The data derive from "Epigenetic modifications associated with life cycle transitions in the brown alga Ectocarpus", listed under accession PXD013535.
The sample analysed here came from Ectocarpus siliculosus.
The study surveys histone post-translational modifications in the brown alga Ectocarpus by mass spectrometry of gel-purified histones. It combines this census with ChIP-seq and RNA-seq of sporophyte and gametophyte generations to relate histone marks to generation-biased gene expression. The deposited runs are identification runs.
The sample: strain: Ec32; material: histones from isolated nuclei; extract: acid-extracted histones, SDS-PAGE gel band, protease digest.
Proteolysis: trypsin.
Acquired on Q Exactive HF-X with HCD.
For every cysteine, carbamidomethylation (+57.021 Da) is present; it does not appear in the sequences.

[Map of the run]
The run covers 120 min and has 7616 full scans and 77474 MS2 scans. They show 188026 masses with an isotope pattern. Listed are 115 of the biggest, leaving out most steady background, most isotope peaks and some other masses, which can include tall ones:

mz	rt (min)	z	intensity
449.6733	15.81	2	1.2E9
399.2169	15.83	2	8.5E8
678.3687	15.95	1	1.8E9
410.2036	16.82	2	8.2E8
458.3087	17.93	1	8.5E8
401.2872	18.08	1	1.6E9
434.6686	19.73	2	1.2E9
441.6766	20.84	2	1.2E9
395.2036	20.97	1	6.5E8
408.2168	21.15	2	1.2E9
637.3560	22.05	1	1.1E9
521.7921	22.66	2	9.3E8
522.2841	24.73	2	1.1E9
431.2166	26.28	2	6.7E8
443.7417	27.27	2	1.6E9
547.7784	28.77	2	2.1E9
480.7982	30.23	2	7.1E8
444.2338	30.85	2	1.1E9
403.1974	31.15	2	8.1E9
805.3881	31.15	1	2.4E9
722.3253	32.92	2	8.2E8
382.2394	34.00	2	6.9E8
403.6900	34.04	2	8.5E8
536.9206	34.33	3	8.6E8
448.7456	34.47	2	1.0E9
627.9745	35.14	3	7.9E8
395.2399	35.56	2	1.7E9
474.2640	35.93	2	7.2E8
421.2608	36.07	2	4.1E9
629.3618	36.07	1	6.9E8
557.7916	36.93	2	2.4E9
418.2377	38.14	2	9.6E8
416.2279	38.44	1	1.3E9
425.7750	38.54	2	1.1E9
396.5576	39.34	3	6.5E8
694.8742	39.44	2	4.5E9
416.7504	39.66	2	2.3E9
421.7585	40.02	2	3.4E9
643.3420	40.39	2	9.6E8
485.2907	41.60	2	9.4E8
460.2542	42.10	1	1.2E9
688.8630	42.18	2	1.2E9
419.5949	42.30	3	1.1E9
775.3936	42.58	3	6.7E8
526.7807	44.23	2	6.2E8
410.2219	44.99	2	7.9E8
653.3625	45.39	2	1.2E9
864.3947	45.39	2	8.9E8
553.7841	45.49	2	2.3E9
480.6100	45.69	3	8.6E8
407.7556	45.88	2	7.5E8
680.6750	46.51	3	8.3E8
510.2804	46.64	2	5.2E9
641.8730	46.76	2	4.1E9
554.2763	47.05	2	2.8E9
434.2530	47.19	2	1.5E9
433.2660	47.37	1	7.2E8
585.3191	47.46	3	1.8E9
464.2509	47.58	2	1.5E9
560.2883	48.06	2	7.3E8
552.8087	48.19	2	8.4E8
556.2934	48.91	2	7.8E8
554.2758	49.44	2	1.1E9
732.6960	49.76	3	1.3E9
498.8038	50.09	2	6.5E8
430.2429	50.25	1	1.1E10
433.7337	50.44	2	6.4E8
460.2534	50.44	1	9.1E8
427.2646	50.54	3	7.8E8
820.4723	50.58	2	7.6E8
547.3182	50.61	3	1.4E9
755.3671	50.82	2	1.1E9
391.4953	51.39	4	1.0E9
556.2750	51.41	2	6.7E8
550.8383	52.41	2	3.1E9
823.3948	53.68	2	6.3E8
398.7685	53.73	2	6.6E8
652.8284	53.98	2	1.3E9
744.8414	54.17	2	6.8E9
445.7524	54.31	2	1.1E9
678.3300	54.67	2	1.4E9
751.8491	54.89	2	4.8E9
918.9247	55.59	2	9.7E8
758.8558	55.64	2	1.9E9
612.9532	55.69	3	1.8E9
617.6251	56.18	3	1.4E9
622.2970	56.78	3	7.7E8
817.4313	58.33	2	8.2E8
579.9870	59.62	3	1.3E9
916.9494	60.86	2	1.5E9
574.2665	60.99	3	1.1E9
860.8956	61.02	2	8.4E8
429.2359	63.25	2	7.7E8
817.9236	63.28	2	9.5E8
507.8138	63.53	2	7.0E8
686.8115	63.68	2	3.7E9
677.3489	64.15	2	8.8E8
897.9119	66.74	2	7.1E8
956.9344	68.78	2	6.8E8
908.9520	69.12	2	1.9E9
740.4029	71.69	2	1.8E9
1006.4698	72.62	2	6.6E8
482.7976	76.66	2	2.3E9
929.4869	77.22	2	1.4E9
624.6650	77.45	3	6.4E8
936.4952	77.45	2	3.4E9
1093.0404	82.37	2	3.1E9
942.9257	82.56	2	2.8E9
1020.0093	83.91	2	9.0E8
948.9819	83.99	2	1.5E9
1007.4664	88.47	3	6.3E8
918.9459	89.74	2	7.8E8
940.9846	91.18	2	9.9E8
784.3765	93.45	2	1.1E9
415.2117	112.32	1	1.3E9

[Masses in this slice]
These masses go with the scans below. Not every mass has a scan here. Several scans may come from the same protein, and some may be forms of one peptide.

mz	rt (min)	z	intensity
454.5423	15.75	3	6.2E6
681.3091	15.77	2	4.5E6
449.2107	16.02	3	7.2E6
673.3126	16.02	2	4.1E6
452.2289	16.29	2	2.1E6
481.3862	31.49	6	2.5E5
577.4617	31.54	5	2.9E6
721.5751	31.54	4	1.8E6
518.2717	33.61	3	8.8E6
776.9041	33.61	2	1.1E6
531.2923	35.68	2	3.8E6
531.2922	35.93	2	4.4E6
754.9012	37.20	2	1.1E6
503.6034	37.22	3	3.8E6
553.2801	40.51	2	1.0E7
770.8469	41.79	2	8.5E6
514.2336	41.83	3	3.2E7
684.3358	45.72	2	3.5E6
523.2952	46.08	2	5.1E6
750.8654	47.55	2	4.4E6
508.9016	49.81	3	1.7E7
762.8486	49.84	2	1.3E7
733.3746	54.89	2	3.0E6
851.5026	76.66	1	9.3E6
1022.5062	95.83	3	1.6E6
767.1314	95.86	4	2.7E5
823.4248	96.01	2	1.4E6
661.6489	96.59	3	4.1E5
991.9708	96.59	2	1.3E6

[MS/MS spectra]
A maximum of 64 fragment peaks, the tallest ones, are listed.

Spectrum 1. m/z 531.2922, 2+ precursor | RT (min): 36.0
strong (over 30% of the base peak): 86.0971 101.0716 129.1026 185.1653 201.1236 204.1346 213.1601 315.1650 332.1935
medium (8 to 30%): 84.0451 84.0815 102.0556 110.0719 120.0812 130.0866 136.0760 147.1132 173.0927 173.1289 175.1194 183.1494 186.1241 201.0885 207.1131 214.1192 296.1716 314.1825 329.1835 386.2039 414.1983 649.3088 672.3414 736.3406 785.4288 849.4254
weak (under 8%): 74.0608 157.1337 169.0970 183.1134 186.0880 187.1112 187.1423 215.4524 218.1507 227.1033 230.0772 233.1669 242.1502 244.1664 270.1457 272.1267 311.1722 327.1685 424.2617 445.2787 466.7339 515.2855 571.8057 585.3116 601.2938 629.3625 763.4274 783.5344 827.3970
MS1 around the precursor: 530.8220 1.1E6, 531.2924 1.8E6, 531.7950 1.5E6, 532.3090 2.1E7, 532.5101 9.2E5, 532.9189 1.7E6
Peak annotations:
immonium L/I	86.10
a2	185.17
b2	213.16
internal LSGG	315.17
y8	849.43
y7	736.34
y8-CH4SO	785.43
y1	175.12
internal GGV	214.12
y7-CH4SO	672.34
y6	649.31
y6-CH4SO	585.31
Rank 1: IVLSGGVM[+15.9949]NR [90%]
From: fructokinase (Esi_0087_0031, D7G853)

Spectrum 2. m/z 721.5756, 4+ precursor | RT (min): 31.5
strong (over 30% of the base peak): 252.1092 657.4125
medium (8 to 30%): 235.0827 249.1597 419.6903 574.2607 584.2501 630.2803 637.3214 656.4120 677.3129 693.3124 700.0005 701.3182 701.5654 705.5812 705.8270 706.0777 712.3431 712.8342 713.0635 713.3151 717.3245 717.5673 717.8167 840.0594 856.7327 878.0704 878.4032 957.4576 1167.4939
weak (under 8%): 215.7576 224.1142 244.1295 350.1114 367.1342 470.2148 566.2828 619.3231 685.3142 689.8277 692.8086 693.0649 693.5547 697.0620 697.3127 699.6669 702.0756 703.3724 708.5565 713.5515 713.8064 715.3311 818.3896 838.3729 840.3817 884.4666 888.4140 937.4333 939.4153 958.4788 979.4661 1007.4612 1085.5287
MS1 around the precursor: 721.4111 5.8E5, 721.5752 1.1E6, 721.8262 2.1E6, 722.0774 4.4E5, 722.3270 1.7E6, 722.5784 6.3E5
Peak annotations:
b2	252.11
y6	701.32
precursor-CH4SO^4 13C	705.83
y23^3 13C	878.40
b2-NH3	235.08
precursor-CH4SO^4 13C2	706.08
y6-CH4SO	637.32
y5	630.28
y23^3	878.07
y7^2	419.69
y24^4 13C	693.31
y10^2	574.26
precursor-CH4SO^4	705.58
precursor-NH3^4	717.32
b16^2	937.43
y24^4	693.06
y7	838.37
y5-CH4SO	566.28
b3	367.13
y8	939.42
a2	224.11
b3-NH3	350.11
y8^2	470.21
Rank 1: NHDGYYLM[+15.9949]VEAGRVDHATHAGNM[+15.9949]HR [90%]
From: alkaline phosphatase (Esi_0002_0097, D7FQ12)

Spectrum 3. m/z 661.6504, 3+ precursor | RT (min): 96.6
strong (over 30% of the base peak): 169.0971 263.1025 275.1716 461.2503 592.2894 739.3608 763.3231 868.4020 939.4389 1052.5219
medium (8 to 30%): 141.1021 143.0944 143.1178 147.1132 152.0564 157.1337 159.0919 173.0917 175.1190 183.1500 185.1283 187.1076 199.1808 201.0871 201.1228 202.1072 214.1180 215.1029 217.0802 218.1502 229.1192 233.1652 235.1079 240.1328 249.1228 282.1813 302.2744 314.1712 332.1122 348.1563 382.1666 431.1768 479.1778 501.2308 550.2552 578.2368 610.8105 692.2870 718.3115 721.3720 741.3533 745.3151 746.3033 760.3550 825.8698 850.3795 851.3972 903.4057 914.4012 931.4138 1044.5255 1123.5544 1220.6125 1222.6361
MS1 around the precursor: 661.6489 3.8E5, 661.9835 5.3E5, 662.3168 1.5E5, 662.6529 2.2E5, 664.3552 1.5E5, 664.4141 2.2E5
Peak annotations:
y8	939.44
y4	461.25
y6	739.36
y7	868.40
b7	763.32
y3	275.17
internal AP	169.10
y5	592.29
y9	1052.52
b2	263.10
y11	1220.61
a2	235.11
immonium W	159.09
b9	931.41
b7-NH3	746.30
y1	147.11
b4	479.18
internal AP-CO	141.10
b6	692.29
y10	1123.55
internal PAL	282.18
b7-H2O	745.32
internal AEF	348.16
y11^2	610.81
internal AL	185.13
internal AE	201.09
y2-NH3	201.12
internal AL-CO	157.13
internal DV-CO	187.11
internal DTDV	431.18
internal APA	240.13
y2	218.15
internal AE-CO	173.09
internal DT	217.08
internal VN	214.12
internal LAE	314.17
internal DV	215.10
Rank 1: FDTDVNAPALAEFMWGAK [99%]
From: fructokinase (Esi_0087_0031, D7G853)

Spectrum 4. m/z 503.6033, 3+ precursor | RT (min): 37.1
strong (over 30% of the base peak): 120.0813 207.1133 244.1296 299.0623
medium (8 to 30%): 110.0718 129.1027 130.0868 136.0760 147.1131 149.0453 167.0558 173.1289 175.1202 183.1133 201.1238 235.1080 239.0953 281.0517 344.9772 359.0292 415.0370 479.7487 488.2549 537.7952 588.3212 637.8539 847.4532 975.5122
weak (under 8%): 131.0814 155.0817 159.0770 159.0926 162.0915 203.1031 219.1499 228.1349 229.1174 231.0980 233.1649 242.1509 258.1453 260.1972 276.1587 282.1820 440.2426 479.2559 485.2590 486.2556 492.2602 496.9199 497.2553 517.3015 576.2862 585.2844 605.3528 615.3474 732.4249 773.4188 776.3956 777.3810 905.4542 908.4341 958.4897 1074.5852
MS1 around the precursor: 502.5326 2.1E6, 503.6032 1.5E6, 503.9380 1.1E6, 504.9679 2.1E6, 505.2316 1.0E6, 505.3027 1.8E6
Peak annotations:
a2	207.11
immonium F	120.08
b2	235.11
y1-H2O	129.10
y1	147.11
y10^2	588.32
y11^2	637.85
y7	847.45
y9^2	537.80
y1-NH3	130.09
y8	975.51
y8-NH3^2	479.75
y8^2	488.25
b7	777.38
y8-NH3	958.49
y2	260.20
y6	732.42
y8-H2O^2	479.26
y9	1074.59
y4	517.30
Rank 1: SFVTVQDSKEQLK [99%]
From: fructokinase (Esi_0087_0031, D7G853)

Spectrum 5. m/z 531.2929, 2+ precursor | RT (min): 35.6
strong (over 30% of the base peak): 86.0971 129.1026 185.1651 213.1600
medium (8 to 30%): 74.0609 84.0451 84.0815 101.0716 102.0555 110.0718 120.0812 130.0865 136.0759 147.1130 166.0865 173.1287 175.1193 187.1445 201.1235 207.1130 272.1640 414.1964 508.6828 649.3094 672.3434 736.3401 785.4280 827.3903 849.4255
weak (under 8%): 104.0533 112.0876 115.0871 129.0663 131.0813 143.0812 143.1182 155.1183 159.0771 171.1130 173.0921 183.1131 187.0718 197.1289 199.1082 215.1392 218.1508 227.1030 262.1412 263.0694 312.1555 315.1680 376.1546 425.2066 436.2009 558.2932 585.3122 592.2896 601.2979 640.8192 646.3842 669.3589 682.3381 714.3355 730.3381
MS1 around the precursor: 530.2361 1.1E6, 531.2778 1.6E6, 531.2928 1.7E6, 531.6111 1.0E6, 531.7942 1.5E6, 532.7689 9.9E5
Same precursor as scan 1 and at about the same time. The peaks in common include scan 1's b2, y1, y6, y7 and y8.
Peak annotations:
immonium L/I	86.10
a2	185.17
b2	213.16
y8	849.43
y7	736.34
y8-CH4SO	785.43
y1	175.12
internal LS	201.12
y7-CH4SO	672.34
y6	649.31
internal LS-CO	173.13
internal LS-H2O	183.11
y6-CH4SO	585.31
internal LSGG	315.17
immonium M	104.05
y3	436.20
immonium R-NH3	112.09
y5	592.29
Rank 1: IVLSGGVM[+15.9949]NR [99%]
From: fructokinase (Esi_0087_0031, D7G853)

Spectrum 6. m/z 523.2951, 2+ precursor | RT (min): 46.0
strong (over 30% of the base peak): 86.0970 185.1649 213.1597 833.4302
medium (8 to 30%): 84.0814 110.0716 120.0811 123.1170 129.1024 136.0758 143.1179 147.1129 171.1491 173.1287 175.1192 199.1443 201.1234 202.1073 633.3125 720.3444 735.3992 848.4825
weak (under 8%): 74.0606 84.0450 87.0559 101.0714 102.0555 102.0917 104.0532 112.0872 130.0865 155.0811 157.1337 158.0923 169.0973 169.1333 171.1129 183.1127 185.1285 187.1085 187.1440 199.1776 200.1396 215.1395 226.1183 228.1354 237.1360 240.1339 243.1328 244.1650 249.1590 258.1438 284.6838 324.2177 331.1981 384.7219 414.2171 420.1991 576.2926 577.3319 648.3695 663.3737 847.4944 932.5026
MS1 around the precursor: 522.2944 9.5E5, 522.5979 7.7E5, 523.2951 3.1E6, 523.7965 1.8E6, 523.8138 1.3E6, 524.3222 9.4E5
Relative to scan 1, the neutral mass is about 15.99 Da lighter. Shared peaks include scan 1's b2 and y1. Shifted by that mass: scan 1's y6 to 633.31, y7 to 720.34, y8 to 833.43.
Peak annotations:
immonium L/I	86.10
a2	185.16
b2	213.16
y8	833.43
y7	720.34
y1	175.12
y6	633.31
internal LS	201.12
internal LS-CO	173.13
y5	576.29
internal LSG	258.14
y9	932.50
internal LS-H2O	183.11
immonium M	104.05
immonium R-NH3	112.09
y3	420.20
immonium N	87.06
y1-NH3	158.09
internal LSG-H2O	240.13
Rank 1: IVLSGGVMNR [99%]
From: fructokinase (Esi_0087_0031, D7G853)

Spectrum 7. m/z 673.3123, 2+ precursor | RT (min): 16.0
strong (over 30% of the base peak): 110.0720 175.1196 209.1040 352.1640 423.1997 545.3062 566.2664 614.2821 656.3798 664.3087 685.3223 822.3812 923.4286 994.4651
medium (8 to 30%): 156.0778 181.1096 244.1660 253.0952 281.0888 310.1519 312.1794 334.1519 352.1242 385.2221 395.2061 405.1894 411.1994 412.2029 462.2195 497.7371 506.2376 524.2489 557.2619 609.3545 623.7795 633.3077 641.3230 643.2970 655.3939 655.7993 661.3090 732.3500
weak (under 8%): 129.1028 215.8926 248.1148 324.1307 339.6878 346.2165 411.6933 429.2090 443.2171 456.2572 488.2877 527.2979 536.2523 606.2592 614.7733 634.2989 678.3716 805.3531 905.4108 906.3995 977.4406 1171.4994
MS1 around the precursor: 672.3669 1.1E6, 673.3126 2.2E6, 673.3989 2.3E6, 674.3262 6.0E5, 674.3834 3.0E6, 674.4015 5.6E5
Peak annotations:
y10^2	566.27
y8	923.43
b3	352.16
y7	822.38
immonium H	110.07
y9	994.47
y1	175.12
y6	685.32
precursor-H2O^2	664.31
y5	614.28
internal HA	209.10
b4	423.20
y4	557.26
y11^2	623.78
b5	524.25
y9^2	497.74
b5-H2O	506.24
b3-H2O	334.15
internal DH	253.10
b6-H2O	643.30
a4	395.21
y2	312.18
y8^2	462.22
b6	661.31
internal HAT	310.15
b7	732.35
b4-H2O	405.19
internal HA-CO	181.11
a6	633.31
internal DHA	324.13
b11	1171.50
y8-NH3	906.40
y3	443.22
y11-H2O^2	614.77
y7-NH3	805.35
y8-H2O	905.41
y9-NH3	977.44
y7^2	411.69
Rank 1: VDHATHAGNMHR [99%]
From: alkaline phosphatase (Esi_0002_0097, D7FQ12)

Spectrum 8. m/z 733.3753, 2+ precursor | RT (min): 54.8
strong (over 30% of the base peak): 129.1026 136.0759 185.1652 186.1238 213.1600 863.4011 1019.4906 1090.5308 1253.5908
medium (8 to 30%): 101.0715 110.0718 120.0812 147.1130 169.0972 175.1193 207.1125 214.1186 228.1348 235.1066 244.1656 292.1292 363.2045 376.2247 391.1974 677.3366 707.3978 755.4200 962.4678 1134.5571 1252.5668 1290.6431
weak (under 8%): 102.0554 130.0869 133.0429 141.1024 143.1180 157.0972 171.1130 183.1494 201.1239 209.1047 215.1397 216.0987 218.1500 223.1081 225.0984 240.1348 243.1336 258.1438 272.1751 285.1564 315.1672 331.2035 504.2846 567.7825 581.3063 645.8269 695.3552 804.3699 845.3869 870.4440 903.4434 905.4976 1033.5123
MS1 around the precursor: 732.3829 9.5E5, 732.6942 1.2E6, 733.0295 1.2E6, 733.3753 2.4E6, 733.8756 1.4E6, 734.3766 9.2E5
Peak annotations:
immonium Y	136.08
a2	185.17
b2	213.16
y8	863.40
y10	1019.49
internal GV-CO	129.10
y12	1253.59
y11	1090.53
y1	175.12
b3	376.22
internal YAG	292.13
internal YA	235.11
internal YA-CO	207.11
y9	962.47
internal YAGV	391.20
y6	677.34
internal AGV	228.13
b5	504.28
immonium E	102.06
y8-H2O	845.39
internal GV	157.10
internal GGT	216.10
Rank 1: VIYAGVEGGGTTWR [99%]
From: fructokinase (Esi_0087_0031, D7G853)

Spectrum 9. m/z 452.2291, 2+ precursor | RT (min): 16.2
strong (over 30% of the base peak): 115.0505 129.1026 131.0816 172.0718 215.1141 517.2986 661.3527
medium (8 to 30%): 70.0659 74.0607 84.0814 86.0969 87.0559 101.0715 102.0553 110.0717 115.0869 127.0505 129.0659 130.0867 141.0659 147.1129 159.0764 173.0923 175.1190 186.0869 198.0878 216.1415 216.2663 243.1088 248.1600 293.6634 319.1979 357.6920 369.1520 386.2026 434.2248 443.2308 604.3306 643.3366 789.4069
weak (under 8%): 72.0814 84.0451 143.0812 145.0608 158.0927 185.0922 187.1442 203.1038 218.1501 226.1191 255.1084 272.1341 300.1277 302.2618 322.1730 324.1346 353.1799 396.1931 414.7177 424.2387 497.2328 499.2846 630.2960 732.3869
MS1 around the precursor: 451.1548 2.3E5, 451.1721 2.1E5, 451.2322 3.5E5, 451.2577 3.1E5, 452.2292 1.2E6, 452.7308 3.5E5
Peak annotations:
b3	172.07
y7	661.35
y5	517.30
a4	215.11
y1-H2O	129.10
b2	115.05
immonium K-NH3	84.08
y1	147.11
internal GA-CO	101.07
internal GA	129.07
b4	243.11
y6	604.33
internal GS-H2O	127.05
immonium P	70.07
y2	248.16
a2	87.06
y7-H2O	643.34
y1-NH3	130.09
y9-H2O^2	386.20
y3	319.20
b6-H2O	369.15
internal GGA	186.09
internal TA	173.09
y6-H2O^2	293.66
y8-H2O^2	357.69
y9	789.41
immonium T	74.06
y8	732.39
internal SP	185.09
a5	272.13
y7-H2O^2	322.17
internal GS	145.06
y5-H2O	499.28
y10-H2O^2	414.72
b5	300.13
Rank 1: GGGAGSPTATK [99%]
From: fructokinase (Esi_0087_0031, D7G853)

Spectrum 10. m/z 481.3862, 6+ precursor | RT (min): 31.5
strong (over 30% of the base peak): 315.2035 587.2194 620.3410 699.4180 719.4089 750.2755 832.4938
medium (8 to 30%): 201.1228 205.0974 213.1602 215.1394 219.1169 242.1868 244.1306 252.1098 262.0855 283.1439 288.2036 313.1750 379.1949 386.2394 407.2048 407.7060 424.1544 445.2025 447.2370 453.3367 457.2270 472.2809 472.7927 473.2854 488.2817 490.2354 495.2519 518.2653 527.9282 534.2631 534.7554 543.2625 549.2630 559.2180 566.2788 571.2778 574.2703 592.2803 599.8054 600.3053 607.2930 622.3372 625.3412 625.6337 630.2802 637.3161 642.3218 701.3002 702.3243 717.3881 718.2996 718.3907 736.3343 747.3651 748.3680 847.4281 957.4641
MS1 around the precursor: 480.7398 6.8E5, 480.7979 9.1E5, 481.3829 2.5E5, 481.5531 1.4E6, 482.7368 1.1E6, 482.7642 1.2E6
The same neutral mass as scan 2, at another charge and at about the same time. Recurring here: that scan's b2, y5 and y10^2.
Peak annotations:
b5	587.22
b6	750.28
y15^3	549.26
y6-CH4SO	637.32
y5	630.28
y16^3	592.28
b4	424.15
b2	252.11
y5-CH4SO	566.28
y10^2	574.27
Rank 1: NHDGYYLM[+15.9949]VEAGRVDHATHAGNM[+15.9949]HR [90%]
From: alkaline phosphatase (Esi_0002_0097, D7FQ12)
Likely also present: KIVFSAPAK (2+), giving b2 242.19, y3 315.20, y4 386.24, y6 620.34, y7 719.41, y8 832.49

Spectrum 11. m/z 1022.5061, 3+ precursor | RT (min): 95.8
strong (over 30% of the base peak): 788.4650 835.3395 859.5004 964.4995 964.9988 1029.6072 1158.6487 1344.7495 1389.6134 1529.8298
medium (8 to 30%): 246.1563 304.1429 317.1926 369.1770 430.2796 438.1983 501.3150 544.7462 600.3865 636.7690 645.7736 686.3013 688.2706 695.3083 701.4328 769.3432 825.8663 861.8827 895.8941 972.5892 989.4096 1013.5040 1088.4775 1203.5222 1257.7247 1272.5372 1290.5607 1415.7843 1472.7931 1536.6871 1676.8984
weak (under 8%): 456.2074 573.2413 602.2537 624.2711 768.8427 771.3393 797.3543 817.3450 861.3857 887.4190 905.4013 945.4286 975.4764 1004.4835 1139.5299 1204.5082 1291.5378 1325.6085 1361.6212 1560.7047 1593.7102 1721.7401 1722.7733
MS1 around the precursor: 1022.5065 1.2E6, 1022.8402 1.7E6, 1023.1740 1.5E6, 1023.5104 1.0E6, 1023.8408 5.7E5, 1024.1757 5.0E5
Peak annotations:
y12	1158.65
y11	1029.61
y9	859.50
b7	835.34
y8	788.47
y14	1344.75
y17	1529.83
b13	1389.61
y13	1257.72
y18	1676.90
internal PGVD	369.18
y5	501.32
b12-H2O^2	636.77
y10	972.59
b6	688.27
y7	701.43
y3	317.19
b13-H2O^2	686.30
b2	304.14
b10	1088.48
b12^2	645.77
y16	1472.79
b14	1536.69
b12	1290.56
b11	1203.52
b9	989.41
y4	430.28
y6	600.39
b12-H2O	1272.54
b18-H2O^2	895.89
b10^2	544.75
b16^2	825.87
y2	246.16
y15	1415.78
b17^2 13C	861.88
b14^2 13C	769.34
b13^2	695.31
a13	1361.62
b5	573.24
internal PGVDS	456.21
b7-CH4SO	771.34
b13-CH4SO	1325.61
b15^2	797.35
b14^2	768.84
b19-H2O^2	945.43
b17	1721.74
b23^2	1139.53
b17^2	861.39
b15	1593.71
b11^2	602.25
b6-CH4SO	624.27
Rank 1: RM[+15.9949]PGDDFPGVDSVFGGASVEGLASTVALAAR [99%]
From: fructokinase (Esi_0087_0031, D7G853)

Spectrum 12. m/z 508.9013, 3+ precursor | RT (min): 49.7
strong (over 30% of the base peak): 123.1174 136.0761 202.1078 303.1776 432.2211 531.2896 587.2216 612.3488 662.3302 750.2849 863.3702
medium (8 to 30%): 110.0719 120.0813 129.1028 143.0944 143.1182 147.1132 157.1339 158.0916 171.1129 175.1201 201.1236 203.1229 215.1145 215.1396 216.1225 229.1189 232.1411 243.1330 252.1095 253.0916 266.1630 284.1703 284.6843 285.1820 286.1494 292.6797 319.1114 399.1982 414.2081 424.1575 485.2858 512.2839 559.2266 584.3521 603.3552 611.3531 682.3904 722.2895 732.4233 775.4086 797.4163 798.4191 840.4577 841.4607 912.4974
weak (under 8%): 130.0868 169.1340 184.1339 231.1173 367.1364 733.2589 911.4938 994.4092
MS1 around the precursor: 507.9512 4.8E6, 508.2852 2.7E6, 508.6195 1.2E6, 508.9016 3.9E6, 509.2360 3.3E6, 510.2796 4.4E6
Relative to scan 10, the neutral mass is about 1358.59 Da lighter. The peaks in common include that scan's b2, b4, b5 and b6.
Peak annotations:
y5	531.29
y4	432.22
immonium Y	136.08
y6	662.33
b6	750.28
y3	303.18
b5	587.22
b7	863.37
y1	175.12
y7	775.41
internal VE	229.12
b2	252.11
immonium H	110.07
internal MV-CO	203.12
a5	559.23
a6	722.29
y2	232.14
y1-NH3	158.09
internal VE-CO	201.12
y3-NH3	286.15
y2-NH3	215.11
b4	424.16
internal HD	253.09
y4-H2O	414.21
b8	994.41
internal MV	231.12
b3	367.14
b6-NH3	733.26
Rank 1: NHDGYYLMVEAGR [99%]
From: alkaline phosphatase (Esi_0002_0097, D7FQ12)
Likely also present: AIRDGVIDAVIDHK (3+), giving y1 147.11, y2 284.17, y3 399.20, y4 512.28, y5 611.35, b6 612.35, y6 682.39, y7 797.42, b8 840.46, b9 911.49

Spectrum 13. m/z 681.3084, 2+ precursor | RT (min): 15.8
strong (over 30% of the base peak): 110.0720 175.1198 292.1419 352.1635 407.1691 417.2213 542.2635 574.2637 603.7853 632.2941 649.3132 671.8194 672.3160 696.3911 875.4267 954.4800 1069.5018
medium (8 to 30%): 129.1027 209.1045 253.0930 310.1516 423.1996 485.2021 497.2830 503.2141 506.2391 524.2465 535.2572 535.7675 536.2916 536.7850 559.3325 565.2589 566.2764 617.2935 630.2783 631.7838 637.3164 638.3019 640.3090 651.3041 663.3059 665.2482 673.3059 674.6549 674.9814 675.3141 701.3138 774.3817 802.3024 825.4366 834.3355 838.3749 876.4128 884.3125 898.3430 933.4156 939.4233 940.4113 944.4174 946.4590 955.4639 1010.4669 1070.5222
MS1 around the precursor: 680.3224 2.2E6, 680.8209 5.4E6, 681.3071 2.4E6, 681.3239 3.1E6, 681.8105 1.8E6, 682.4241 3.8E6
Relative to scan 7, this peptide measures about 15.99 Da heavier. Shared peaks include that scan's b3, b4, b5 and y1. Moved by the same mass: scan 7's y5 to 630.28, y6 to 701.31, y7 to 838.37, y8 to 939.42, y9 to 1010.47.
Peak annotations:
precursor-CH4SO^2	649.31
precursor-H2O^2	672.32
immonium H	110.07
y10^2	574.26
b3	352.16
y1	175.12
y10-CH4SO^2	542.26
y8-CH4SO	875.43
internal HAT-H2O	292.14
y8	939.42
b4	423.20
y6	701.31
y7-CH4SO	774.38
y7	838.37
y6-CH4SO	637.32
b5-H2O	506.24
y9-CH4SO	946.46
b5	524.25
y5	630.28
y9	1010.47
y10-H2O^2	565.26
y5-CH4SO	566.28
internal HAT	310.15
y11^2	631.78
Rank 1: VDHATHAGNM[+15.9949]HR [99%]
From: alkaline phosphatase (Esi_0002_0097, D7FQ12)

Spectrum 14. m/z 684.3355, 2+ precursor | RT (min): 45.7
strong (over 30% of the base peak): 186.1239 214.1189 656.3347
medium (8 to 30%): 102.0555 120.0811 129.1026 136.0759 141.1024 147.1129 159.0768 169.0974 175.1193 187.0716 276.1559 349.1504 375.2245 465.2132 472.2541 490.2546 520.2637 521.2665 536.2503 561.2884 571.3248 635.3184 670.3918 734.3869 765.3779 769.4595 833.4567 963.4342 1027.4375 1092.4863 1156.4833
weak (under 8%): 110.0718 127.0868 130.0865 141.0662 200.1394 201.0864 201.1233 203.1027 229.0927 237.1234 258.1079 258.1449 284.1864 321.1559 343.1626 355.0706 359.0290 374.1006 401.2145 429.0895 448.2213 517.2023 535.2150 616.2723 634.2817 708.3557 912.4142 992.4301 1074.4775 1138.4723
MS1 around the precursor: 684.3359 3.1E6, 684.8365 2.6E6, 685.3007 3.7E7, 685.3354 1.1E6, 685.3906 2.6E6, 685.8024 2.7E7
Peak annotations:
y2-H2O	186.12
y8	734.39
b2	187.07
y7	635.32
y6	536.25
y1-H2O	129.10
a2	159.08
y5	465.21
y1	147.11
y9	833.46
immonium F	120.08
y8-CH4SO	670.39
internal SGGF	349.15
immonium E	102.06
y6-CH4SO	472.25
y9-CH4SO	769.46
y1-NH3	130.09
y5-CH4SO	401.21
b6-H2O	517.20
b7	634.28
b7-H2O	616.27
b6	535.22
Rank 1: GESGGFVVVAGGM[+15.9949]GK [99%]
From: Antibiotic biosynthesis monooxygenase (Esi_0000_0313, D8LB88)

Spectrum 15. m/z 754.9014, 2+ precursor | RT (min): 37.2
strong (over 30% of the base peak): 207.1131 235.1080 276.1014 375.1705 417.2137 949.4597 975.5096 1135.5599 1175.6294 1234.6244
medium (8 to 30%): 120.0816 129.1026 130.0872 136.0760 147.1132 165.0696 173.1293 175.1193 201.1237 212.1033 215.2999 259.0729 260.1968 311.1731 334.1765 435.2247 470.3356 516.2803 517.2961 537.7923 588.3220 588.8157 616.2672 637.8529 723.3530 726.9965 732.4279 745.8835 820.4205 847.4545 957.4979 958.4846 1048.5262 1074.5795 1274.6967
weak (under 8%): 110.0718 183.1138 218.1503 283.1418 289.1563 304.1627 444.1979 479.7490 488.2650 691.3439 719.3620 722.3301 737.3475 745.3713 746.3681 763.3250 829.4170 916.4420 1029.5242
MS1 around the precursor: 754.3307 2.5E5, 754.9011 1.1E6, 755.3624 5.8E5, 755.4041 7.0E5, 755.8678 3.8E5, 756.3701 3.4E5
The same neutral mass as scan 4, in a different charge state and at about the same time. Shared peaks include scan 4's y6, y7, y8, y8^2, y9, y9^2, y10^2 and y11^2.
Peak annotations:
b2	235.11
a2	207.11
y10	1175.63
y8	975.51
b4-H2O	417.21
y1-H2O	129.10
y1	147.11
y9	1074.58
y10^2	588.32
y11^2	637.85
y8-NH3	958.48
b4	435.22
b3	334.18
y7	847.45
internal VT	201.12
y6	732.43
internal VT-CO	173.13
b5-H2O	516.28
y4	517.30
y11	1274.70
y2	260.20
y1-NH3	130.09
y9^2	537.79
y8-H2O	957.50
immonium F	120.08
y8^2	488.27
internal VT-H2O	183.11
y8-NH3^2	479.75
Rank 1: SFVTVQDSKEQLK [99%]
From: fructokinase (Esi_0087_0031, D7G853)

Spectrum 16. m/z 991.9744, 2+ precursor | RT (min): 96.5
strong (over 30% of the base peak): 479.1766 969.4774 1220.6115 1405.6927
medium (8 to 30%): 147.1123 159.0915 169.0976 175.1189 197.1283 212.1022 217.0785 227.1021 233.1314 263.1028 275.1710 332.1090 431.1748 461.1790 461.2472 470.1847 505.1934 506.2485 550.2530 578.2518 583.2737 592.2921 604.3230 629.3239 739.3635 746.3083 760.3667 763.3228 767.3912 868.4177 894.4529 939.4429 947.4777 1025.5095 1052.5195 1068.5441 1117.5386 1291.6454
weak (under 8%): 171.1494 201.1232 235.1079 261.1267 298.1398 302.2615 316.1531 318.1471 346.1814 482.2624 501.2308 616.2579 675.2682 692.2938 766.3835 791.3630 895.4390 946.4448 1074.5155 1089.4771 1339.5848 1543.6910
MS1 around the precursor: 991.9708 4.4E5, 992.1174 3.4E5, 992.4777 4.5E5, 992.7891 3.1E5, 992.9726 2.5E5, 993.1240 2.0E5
The same neutral mass as scan 3, at another charge and at about the same time. Shared peaks include that scan's y3, y4, y5, y6, y7, y8, y9 and y11.
Peak annotations:
y11	1220.61
y13	1405.69
b4	479.18
b2	263.10
y7	868.42
y12	1291.65
b7	763.32
y8	939.44
b5	578.25
y5	592.29
y4	461.25
immonium W	159.09
y6	739.36
y3	275.17
y9	1052.52
y1	147.11
a5	550.25
internal DTD	332.11
internal DTDV	431.17
b7-NH3	746.31
internal AP	169.10
a2	235.11
internal PALAE	482.26
b6	692.29
y2-NH3	201.12
b6-NH3	675.27
Rank 1: FDTDVNAPALAEFMWGAK [99%]
From: fructokinase (Esi_0087_0031, D7G853)
Likely also present: M[+15.9949]LDELQDDISNSDWDLVTTYPNAFR (3+), giving y1 175.12, b2 261.13, b4 505.19, y5 604.32, y8 969.48, y9 1068.54, b9 1089.48

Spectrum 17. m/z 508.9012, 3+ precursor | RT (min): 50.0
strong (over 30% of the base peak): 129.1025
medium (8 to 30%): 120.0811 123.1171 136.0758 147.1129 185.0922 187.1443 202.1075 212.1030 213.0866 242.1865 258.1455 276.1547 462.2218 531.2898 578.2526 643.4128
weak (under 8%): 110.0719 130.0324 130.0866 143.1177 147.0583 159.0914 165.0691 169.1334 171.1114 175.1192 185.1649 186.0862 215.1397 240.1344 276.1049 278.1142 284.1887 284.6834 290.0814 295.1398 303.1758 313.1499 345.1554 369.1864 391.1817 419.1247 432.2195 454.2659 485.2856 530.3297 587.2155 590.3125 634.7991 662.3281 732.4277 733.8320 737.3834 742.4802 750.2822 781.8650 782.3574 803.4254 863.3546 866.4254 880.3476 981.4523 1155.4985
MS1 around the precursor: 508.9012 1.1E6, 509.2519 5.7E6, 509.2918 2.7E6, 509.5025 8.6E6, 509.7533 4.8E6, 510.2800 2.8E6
Same precursor as scan 12 and at about the same time. The peaks in common include that scan's b5, b6, b7, y1, y3, y4, y5 and y6.
Peak annotations:
immonium Y	136.08
y5	531.29
y4	432.22
y6	662.33
y1	175.12
b6	750.28
b7	863.35
y3	303.18
b5	587.22
immonium H	110.07
Rank 1: NHDGYYLMVEAGR [90%]
From: alkaline phosphatase (Esi_0002_0097, D7FQ12)

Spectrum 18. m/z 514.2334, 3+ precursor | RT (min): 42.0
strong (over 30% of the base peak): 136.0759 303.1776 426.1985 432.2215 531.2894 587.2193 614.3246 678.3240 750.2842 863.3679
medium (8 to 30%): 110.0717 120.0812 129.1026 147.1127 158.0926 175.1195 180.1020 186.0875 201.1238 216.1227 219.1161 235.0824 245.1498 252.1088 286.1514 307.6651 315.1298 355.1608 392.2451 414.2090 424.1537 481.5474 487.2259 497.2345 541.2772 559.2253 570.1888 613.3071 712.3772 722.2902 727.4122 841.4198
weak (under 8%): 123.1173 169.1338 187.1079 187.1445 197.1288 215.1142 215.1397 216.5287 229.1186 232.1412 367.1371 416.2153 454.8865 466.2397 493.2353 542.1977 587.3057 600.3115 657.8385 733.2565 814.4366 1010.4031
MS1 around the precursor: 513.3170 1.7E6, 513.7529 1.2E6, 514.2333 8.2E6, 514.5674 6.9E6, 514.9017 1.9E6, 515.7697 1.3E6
Against scan 12, this peptide measures about 16.00 Da heavier. Recurring here: scan 12's b5, b6, b7, y1, y2, y3, y4 and y5. Moved by the same mass: that scan's b8 to 1010.40, y6 to 678.32.
Peak annotations:
y5	531.29
immonium Y	136.08
y4	432.22
b6	750.28
y6-CH4SO	614.32
b5	587.22
y3	303.18
y6	678.32
b7	863.37
y1-NH3	158.09
y1	175.12
b2	252.11
internal VE-CO	201.12
a6	722.29
a5	559.23
immonium H	110.07
y7-CH4SO	727.41
b4	424.15
y4-H2O	414.21
b2-NH3	235.08
b5-NH3	570.19
y3-NH3	286.15
internal VE	229.12
b6-NH3	733.26
y2	232.14
b8	1010.40
b3	367.14
y2-NH3	215.11
Rank 1: NHDGYYLM[+15.9949]VEAGR [99%]
From: alkaline phosphatase (Esi_0002_0097, D7FQ12)

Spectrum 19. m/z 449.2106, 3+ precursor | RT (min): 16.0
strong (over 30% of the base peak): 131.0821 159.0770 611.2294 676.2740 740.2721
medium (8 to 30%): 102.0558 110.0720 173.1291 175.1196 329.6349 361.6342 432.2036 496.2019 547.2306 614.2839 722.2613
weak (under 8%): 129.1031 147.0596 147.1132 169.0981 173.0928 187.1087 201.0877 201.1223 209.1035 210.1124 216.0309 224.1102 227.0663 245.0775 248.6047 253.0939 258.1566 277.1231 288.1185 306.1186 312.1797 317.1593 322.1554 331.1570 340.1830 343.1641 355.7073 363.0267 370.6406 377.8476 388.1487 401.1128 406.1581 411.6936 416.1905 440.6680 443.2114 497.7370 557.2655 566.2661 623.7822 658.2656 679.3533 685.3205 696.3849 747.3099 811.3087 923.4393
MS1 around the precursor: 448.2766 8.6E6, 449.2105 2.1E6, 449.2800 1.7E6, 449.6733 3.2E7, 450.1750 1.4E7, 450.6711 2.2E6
The same neutral mass as scan 7, in a different charge state and at about the same time. Recurring here: scan 7's y2, y4, y5, y6, y7^2, y9^2, y10^2 and y11^2.
Peak annotations:
y1	175.12
immonium H	110.07
y5	614.28
y6	685.32
b6-H2O^2	322.16
y10^3	377.85
y4	557.27
y7^2	411.69
y9^2	497.74
y11^3	416.19
y10^2	566.27
b6^2	331.16
y11^2	623.78
y6^2	343.16
y2	312.18
a2	187.11
Rank 1: VDHATHAGNMHR [90%]
From: alkaline phosphatase (Esi_0002_0097, D7FQ12)

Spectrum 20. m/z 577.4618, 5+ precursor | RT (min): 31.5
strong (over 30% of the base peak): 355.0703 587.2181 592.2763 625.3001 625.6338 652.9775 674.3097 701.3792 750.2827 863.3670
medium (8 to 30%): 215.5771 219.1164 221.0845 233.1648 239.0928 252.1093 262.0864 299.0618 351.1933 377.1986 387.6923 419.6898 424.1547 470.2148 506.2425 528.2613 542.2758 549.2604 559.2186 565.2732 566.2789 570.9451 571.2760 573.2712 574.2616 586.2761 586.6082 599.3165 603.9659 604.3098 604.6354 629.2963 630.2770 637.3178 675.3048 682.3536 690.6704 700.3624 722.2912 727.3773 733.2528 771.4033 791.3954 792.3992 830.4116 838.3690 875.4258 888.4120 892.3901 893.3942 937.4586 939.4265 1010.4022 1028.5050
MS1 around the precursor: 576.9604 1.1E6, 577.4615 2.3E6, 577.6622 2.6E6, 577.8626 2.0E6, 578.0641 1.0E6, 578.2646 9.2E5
The same neutral mass as scan 2, in a different charge state and at about the same time. The peaks in common include that scan's b2, y5, y7, y7^2, y8, y8^2 and y10^2.
Peak annotations:
b6	750.28
y17^3 13C	625.63
b5	587.22
y17^3	625.30
y16^3	592.28
b7	863.37
y18^3	674.31
y5	630.28
b2	252.11
y15^3	549.26
y7^2	419.69
y10^2	574.26
a6	722.29
y5-CH4SO	566.28
y6-CH4SO	637.32
b4	424.15
b6-NH3	733.25
b8	1010.40
y7	838.37
y8-CH4SO	875.43
y8^2	470.21
y8	939.43
y7-CH4SO^2	387.69
Rank 1: NHDGYYLM[+15.9949]VEAGRVDHATHAGNM[+15.9949]HR [99%]
From: alkaline phosphatase (Esi_0002_0097, D7FQ12)

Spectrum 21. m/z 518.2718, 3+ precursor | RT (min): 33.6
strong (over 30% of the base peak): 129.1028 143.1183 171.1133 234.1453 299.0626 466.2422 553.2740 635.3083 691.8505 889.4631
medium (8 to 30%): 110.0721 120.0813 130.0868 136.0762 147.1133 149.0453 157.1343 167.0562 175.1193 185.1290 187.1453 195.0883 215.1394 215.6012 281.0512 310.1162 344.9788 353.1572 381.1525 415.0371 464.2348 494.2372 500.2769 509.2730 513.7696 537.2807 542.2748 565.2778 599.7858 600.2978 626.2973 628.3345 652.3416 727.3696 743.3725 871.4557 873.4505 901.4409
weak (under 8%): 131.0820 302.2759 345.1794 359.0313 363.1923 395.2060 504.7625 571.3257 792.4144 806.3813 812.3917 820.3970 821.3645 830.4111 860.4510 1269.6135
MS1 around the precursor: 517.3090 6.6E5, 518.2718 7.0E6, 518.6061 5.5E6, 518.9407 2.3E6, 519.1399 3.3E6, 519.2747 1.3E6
Peak annotations:
y8	889.46
a2	143.12
b2	171.11
y12^2	635.31
y2	234.15
y13^2	691.85
y1-H2O	129.10
y14^2	727.37
internal AI-CO	157.13
y1	147.11
immonium H	110.07
internal ADGH	381.15
y11^2	599.79
y4	464.23
internal GH	195.09
internal AI	185.13
y1-NH3	130.09
y10^2	542.27
y12-H2O^2	626.30
internal IT	215.14
y9^2	513.77
y8-H2O	871.46
internal DGH	310.12
internal IT-CO	187.15
b6-H2O	509.27
y3-H2O	345.18
y3	363.19
y9-H2O^2	504.76
y7	792.41
y12	1269.61
Rank 1: VAIADGHPTNITESK [99%]
From: fructokinase (Esi_0087_0031, D7G853)
Likely also present: RLETAGDSAVSAYGR (3+), giving y1 175.12, y3 395.21, y4 466.24, y5 553.27, y6 652.34, b7 743.37, b9 901.44

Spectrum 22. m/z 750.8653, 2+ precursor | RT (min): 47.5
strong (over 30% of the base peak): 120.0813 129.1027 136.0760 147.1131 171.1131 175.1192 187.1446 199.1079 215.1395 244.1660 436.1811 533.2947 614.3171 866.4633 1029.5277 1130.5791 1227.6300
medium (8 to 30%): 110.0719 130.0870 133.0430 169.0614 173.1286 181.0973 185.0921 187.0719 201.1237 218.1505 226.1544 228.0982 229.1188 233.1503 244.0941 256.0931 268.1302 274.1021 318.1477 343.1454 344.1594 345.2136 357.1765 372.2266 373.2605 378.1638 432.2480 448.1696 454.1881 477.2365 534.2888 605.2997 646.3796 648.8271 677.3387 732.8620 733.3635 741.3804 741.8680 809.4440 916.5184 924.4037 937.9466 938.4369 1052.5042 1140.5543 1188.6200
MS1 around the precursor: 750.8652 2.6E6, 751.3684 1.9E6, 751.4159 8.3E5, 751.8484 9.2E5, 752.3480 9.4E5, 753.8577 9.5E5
Peak annotations:
y11^2	614.32
y8	866.46
y9	1029.53
y2	244.17
y1-H2O	129.10
internal PT-CO	171.11
internal PT	199.11
immonium Y	136.08
y10	1130.58
y1	147.11
y11	1227.63
internal IT	215.14
y5	533.29
internal IT-CO	187.14
internal PT-H2O	181.10
y6	646.38
y7	809.44
b2	187.07
y12-H2O^2	648.83
b3-H2O	256.09
y1-NH3	130.09
y3	345.21
precursor-H2O^2	741.87
b3	274.10
internal SP	185.09
b2-H2O	169.06
y2-H2O	226.15
y4	432.25
y13-H2O^2	677.34
Rank 1: EGSPTYGYITSTPK [99%]
From: fructokinase (Esi_0087_0031, D7G853)

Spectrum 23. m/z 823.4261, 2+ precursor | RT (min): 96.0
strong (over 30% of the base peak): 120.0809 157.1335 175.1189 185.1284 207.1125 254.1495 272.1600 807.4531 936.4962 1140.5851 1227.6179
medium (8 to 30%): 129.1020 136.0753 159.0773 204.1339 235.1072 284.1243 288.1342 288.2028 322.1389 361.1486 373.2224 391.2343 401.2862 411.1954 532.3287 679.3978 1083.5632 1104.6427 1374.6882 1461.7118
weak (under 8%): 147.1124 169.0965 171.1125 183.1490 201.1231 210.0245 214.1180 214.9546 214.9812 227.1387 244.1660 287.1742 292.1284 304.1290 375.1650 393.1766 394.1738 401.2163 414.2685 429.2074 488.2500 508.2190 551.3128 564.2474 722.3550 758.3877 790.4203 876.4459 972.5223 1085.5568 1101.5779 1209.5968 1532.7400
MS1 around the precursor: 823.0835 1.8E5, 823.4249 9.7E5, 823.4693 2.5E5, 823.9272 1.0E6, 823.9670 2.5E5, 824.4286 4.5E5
Peak annotations:
y10	1227.62
y9	1140.59
b2	185.13
immonium F	120.08
y7	936.50
internal SF-CO	207.11
a2	157.13
b3	272.16
y1	175.12
y6	807.45
b3-H2O	254.15
y5	679.40
y8	1083.56
internal SF	235.11
y12	1461.71
y4	532.33
y2	288.20
y3	401.29
y11	1374.69
internal SFS	322.14
internal AS	159.08
b4-H2O	401.22
internal SFS-H2O	304.13
y10-H2O	1209.60
internal FSG	292.13
y12-H2O^2	722.36
internal ASFS	393.18
b5-H2O	488.25
y6-NH3	790.42
a3	244.17
Rank 1: LASFSGFEQFMLLR [99%]
From: Antibiotic biosynthesis monooxygenase (Esi_0000_0313, D8LB88)

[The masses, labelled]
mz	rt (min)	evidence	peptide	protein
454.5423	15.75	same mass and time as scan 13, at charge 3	VDHATHAGNM[+15.9949]HR	alkaline phosphatase (D7FQ12)
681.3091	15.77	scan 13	VDHATHAGNM[+15.9949]HR	alkaline phosphatase (D7FQ12)
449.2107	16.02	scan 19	VDHATHAGNMHR	alkaline phosphatase (D7FQ12)
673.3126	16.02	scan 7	VDHATHAGNMHR	alkaline phosphatase (D7FQ12)
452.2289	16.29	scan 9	GGGAGSPTATK	fructokinase (D7G853)
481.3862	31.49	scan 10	NHDGYYLM[+15.9949]VEAGRVDHATHAGNM[+15.9949]HR	alkaline phosphatase (D7FQ12)
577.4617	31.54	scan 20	NHDGYYLM[+15.9949]VEAGRVDHATHAGNM[+15.9949]HR	alkaline phosphatase (D7FQ12)
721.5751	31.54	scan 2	NHDGYYLM[+15.9949]VEAGRVDHATHAGNM[+15.9949]HR	alkaline phosphatase (D7FQ12)
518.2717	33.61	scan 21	VAIADGHPTNITESK	fructokinase (D7G853)
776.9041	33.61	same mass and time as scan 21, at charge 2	VAIADGHPTNITESK	fructokinase (D7G853)
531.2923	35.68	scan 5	IVLSGGVM[+15.9949]NR	fructokinase (D7G853)
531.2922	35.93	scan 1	IVLSGGVM[+15.9949]NR	fructokinase (D7G853)
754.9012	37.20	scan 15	SFVTVQDSKEQLK	fructokinase (D7G853)
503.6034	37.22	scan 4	SFVTVQDSKEQLK	fructokinase (D7G853)
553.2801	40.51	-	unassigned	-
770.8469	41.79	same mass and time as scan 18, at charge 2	NHDGYYLM[+15.9949]VEAGR	alkaline phosphatase (D7FQ12)
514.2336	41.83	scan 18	NHDGYYLM[+15.9949]VEAGR	alkaline phosphatase (D7FQ12)
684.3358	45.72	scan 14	GESGGFVVVAGGM[+15.9949]GK	Antibiotic biosynthesis monooxygenase (D8LB88)
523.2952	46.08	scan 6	IVLSGGVMNR	fructokinase (D7G853)
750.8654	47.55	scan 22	EGSPTYGYITSTPK	fructokinase (D7G853)
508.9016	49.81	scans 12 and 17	NHDGYYLMVEAGR	alkaline phosphatase (D7FQ12)
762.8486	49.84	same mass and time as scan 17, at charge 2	NHDGYYLMVEAGR	alkaline phosphatase (D7FQ12)
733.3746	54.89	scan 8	VIYAGVEGGGTTWR	fructokinase (D7G853)
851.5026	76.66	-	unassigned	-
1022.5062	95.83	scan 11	RM[+15.9949]PGDDFPGVDSVFGGASVEGLASTVALAAR	fructokinase (D7G853)
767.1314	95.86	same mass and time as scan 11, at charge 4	RM[+15.9949]PGDDFPGVDSVFGGASVEGLASTVALAAR	fructokinase (D7G853)
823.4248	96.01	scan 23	LASFSGFEQFMLLR	Antibiotic biosynthesis monooxygenase (D8LB88)
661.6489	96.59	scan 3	FDTDVNAPALAEFMWGAK	fructokinase (D7G853)
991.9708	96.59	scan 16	FDTDVNAPALAEFMWGAK	fructokinase (D7G853)

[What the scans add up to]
- Scans 1, 3, 4, 5, 6, 8, 9, 11, 15, 16, 21 and 22: 8 peptides of fructokinase (Esi_0087_0031, D7G853). These scans cover residues 2-43, 69-82, 103-120, 162-192, 233-242 and 304-314 of its 351 residues.
- Scans 2, 7, 10, 12, 13, 17, 18, 19 and 20: 3 peptides of alkaline phosphatase (Esi_0002_0097, D7FQ12). These scans cover residues 313-337 of its 511 residues.
- Scans 14 and 23: 2 peptides of Antibiotic biosynthesis monooxygenase (Esi_0000_0313, D8LB88). These scans cover residues 9-22 and 84-98 of its 142 residues.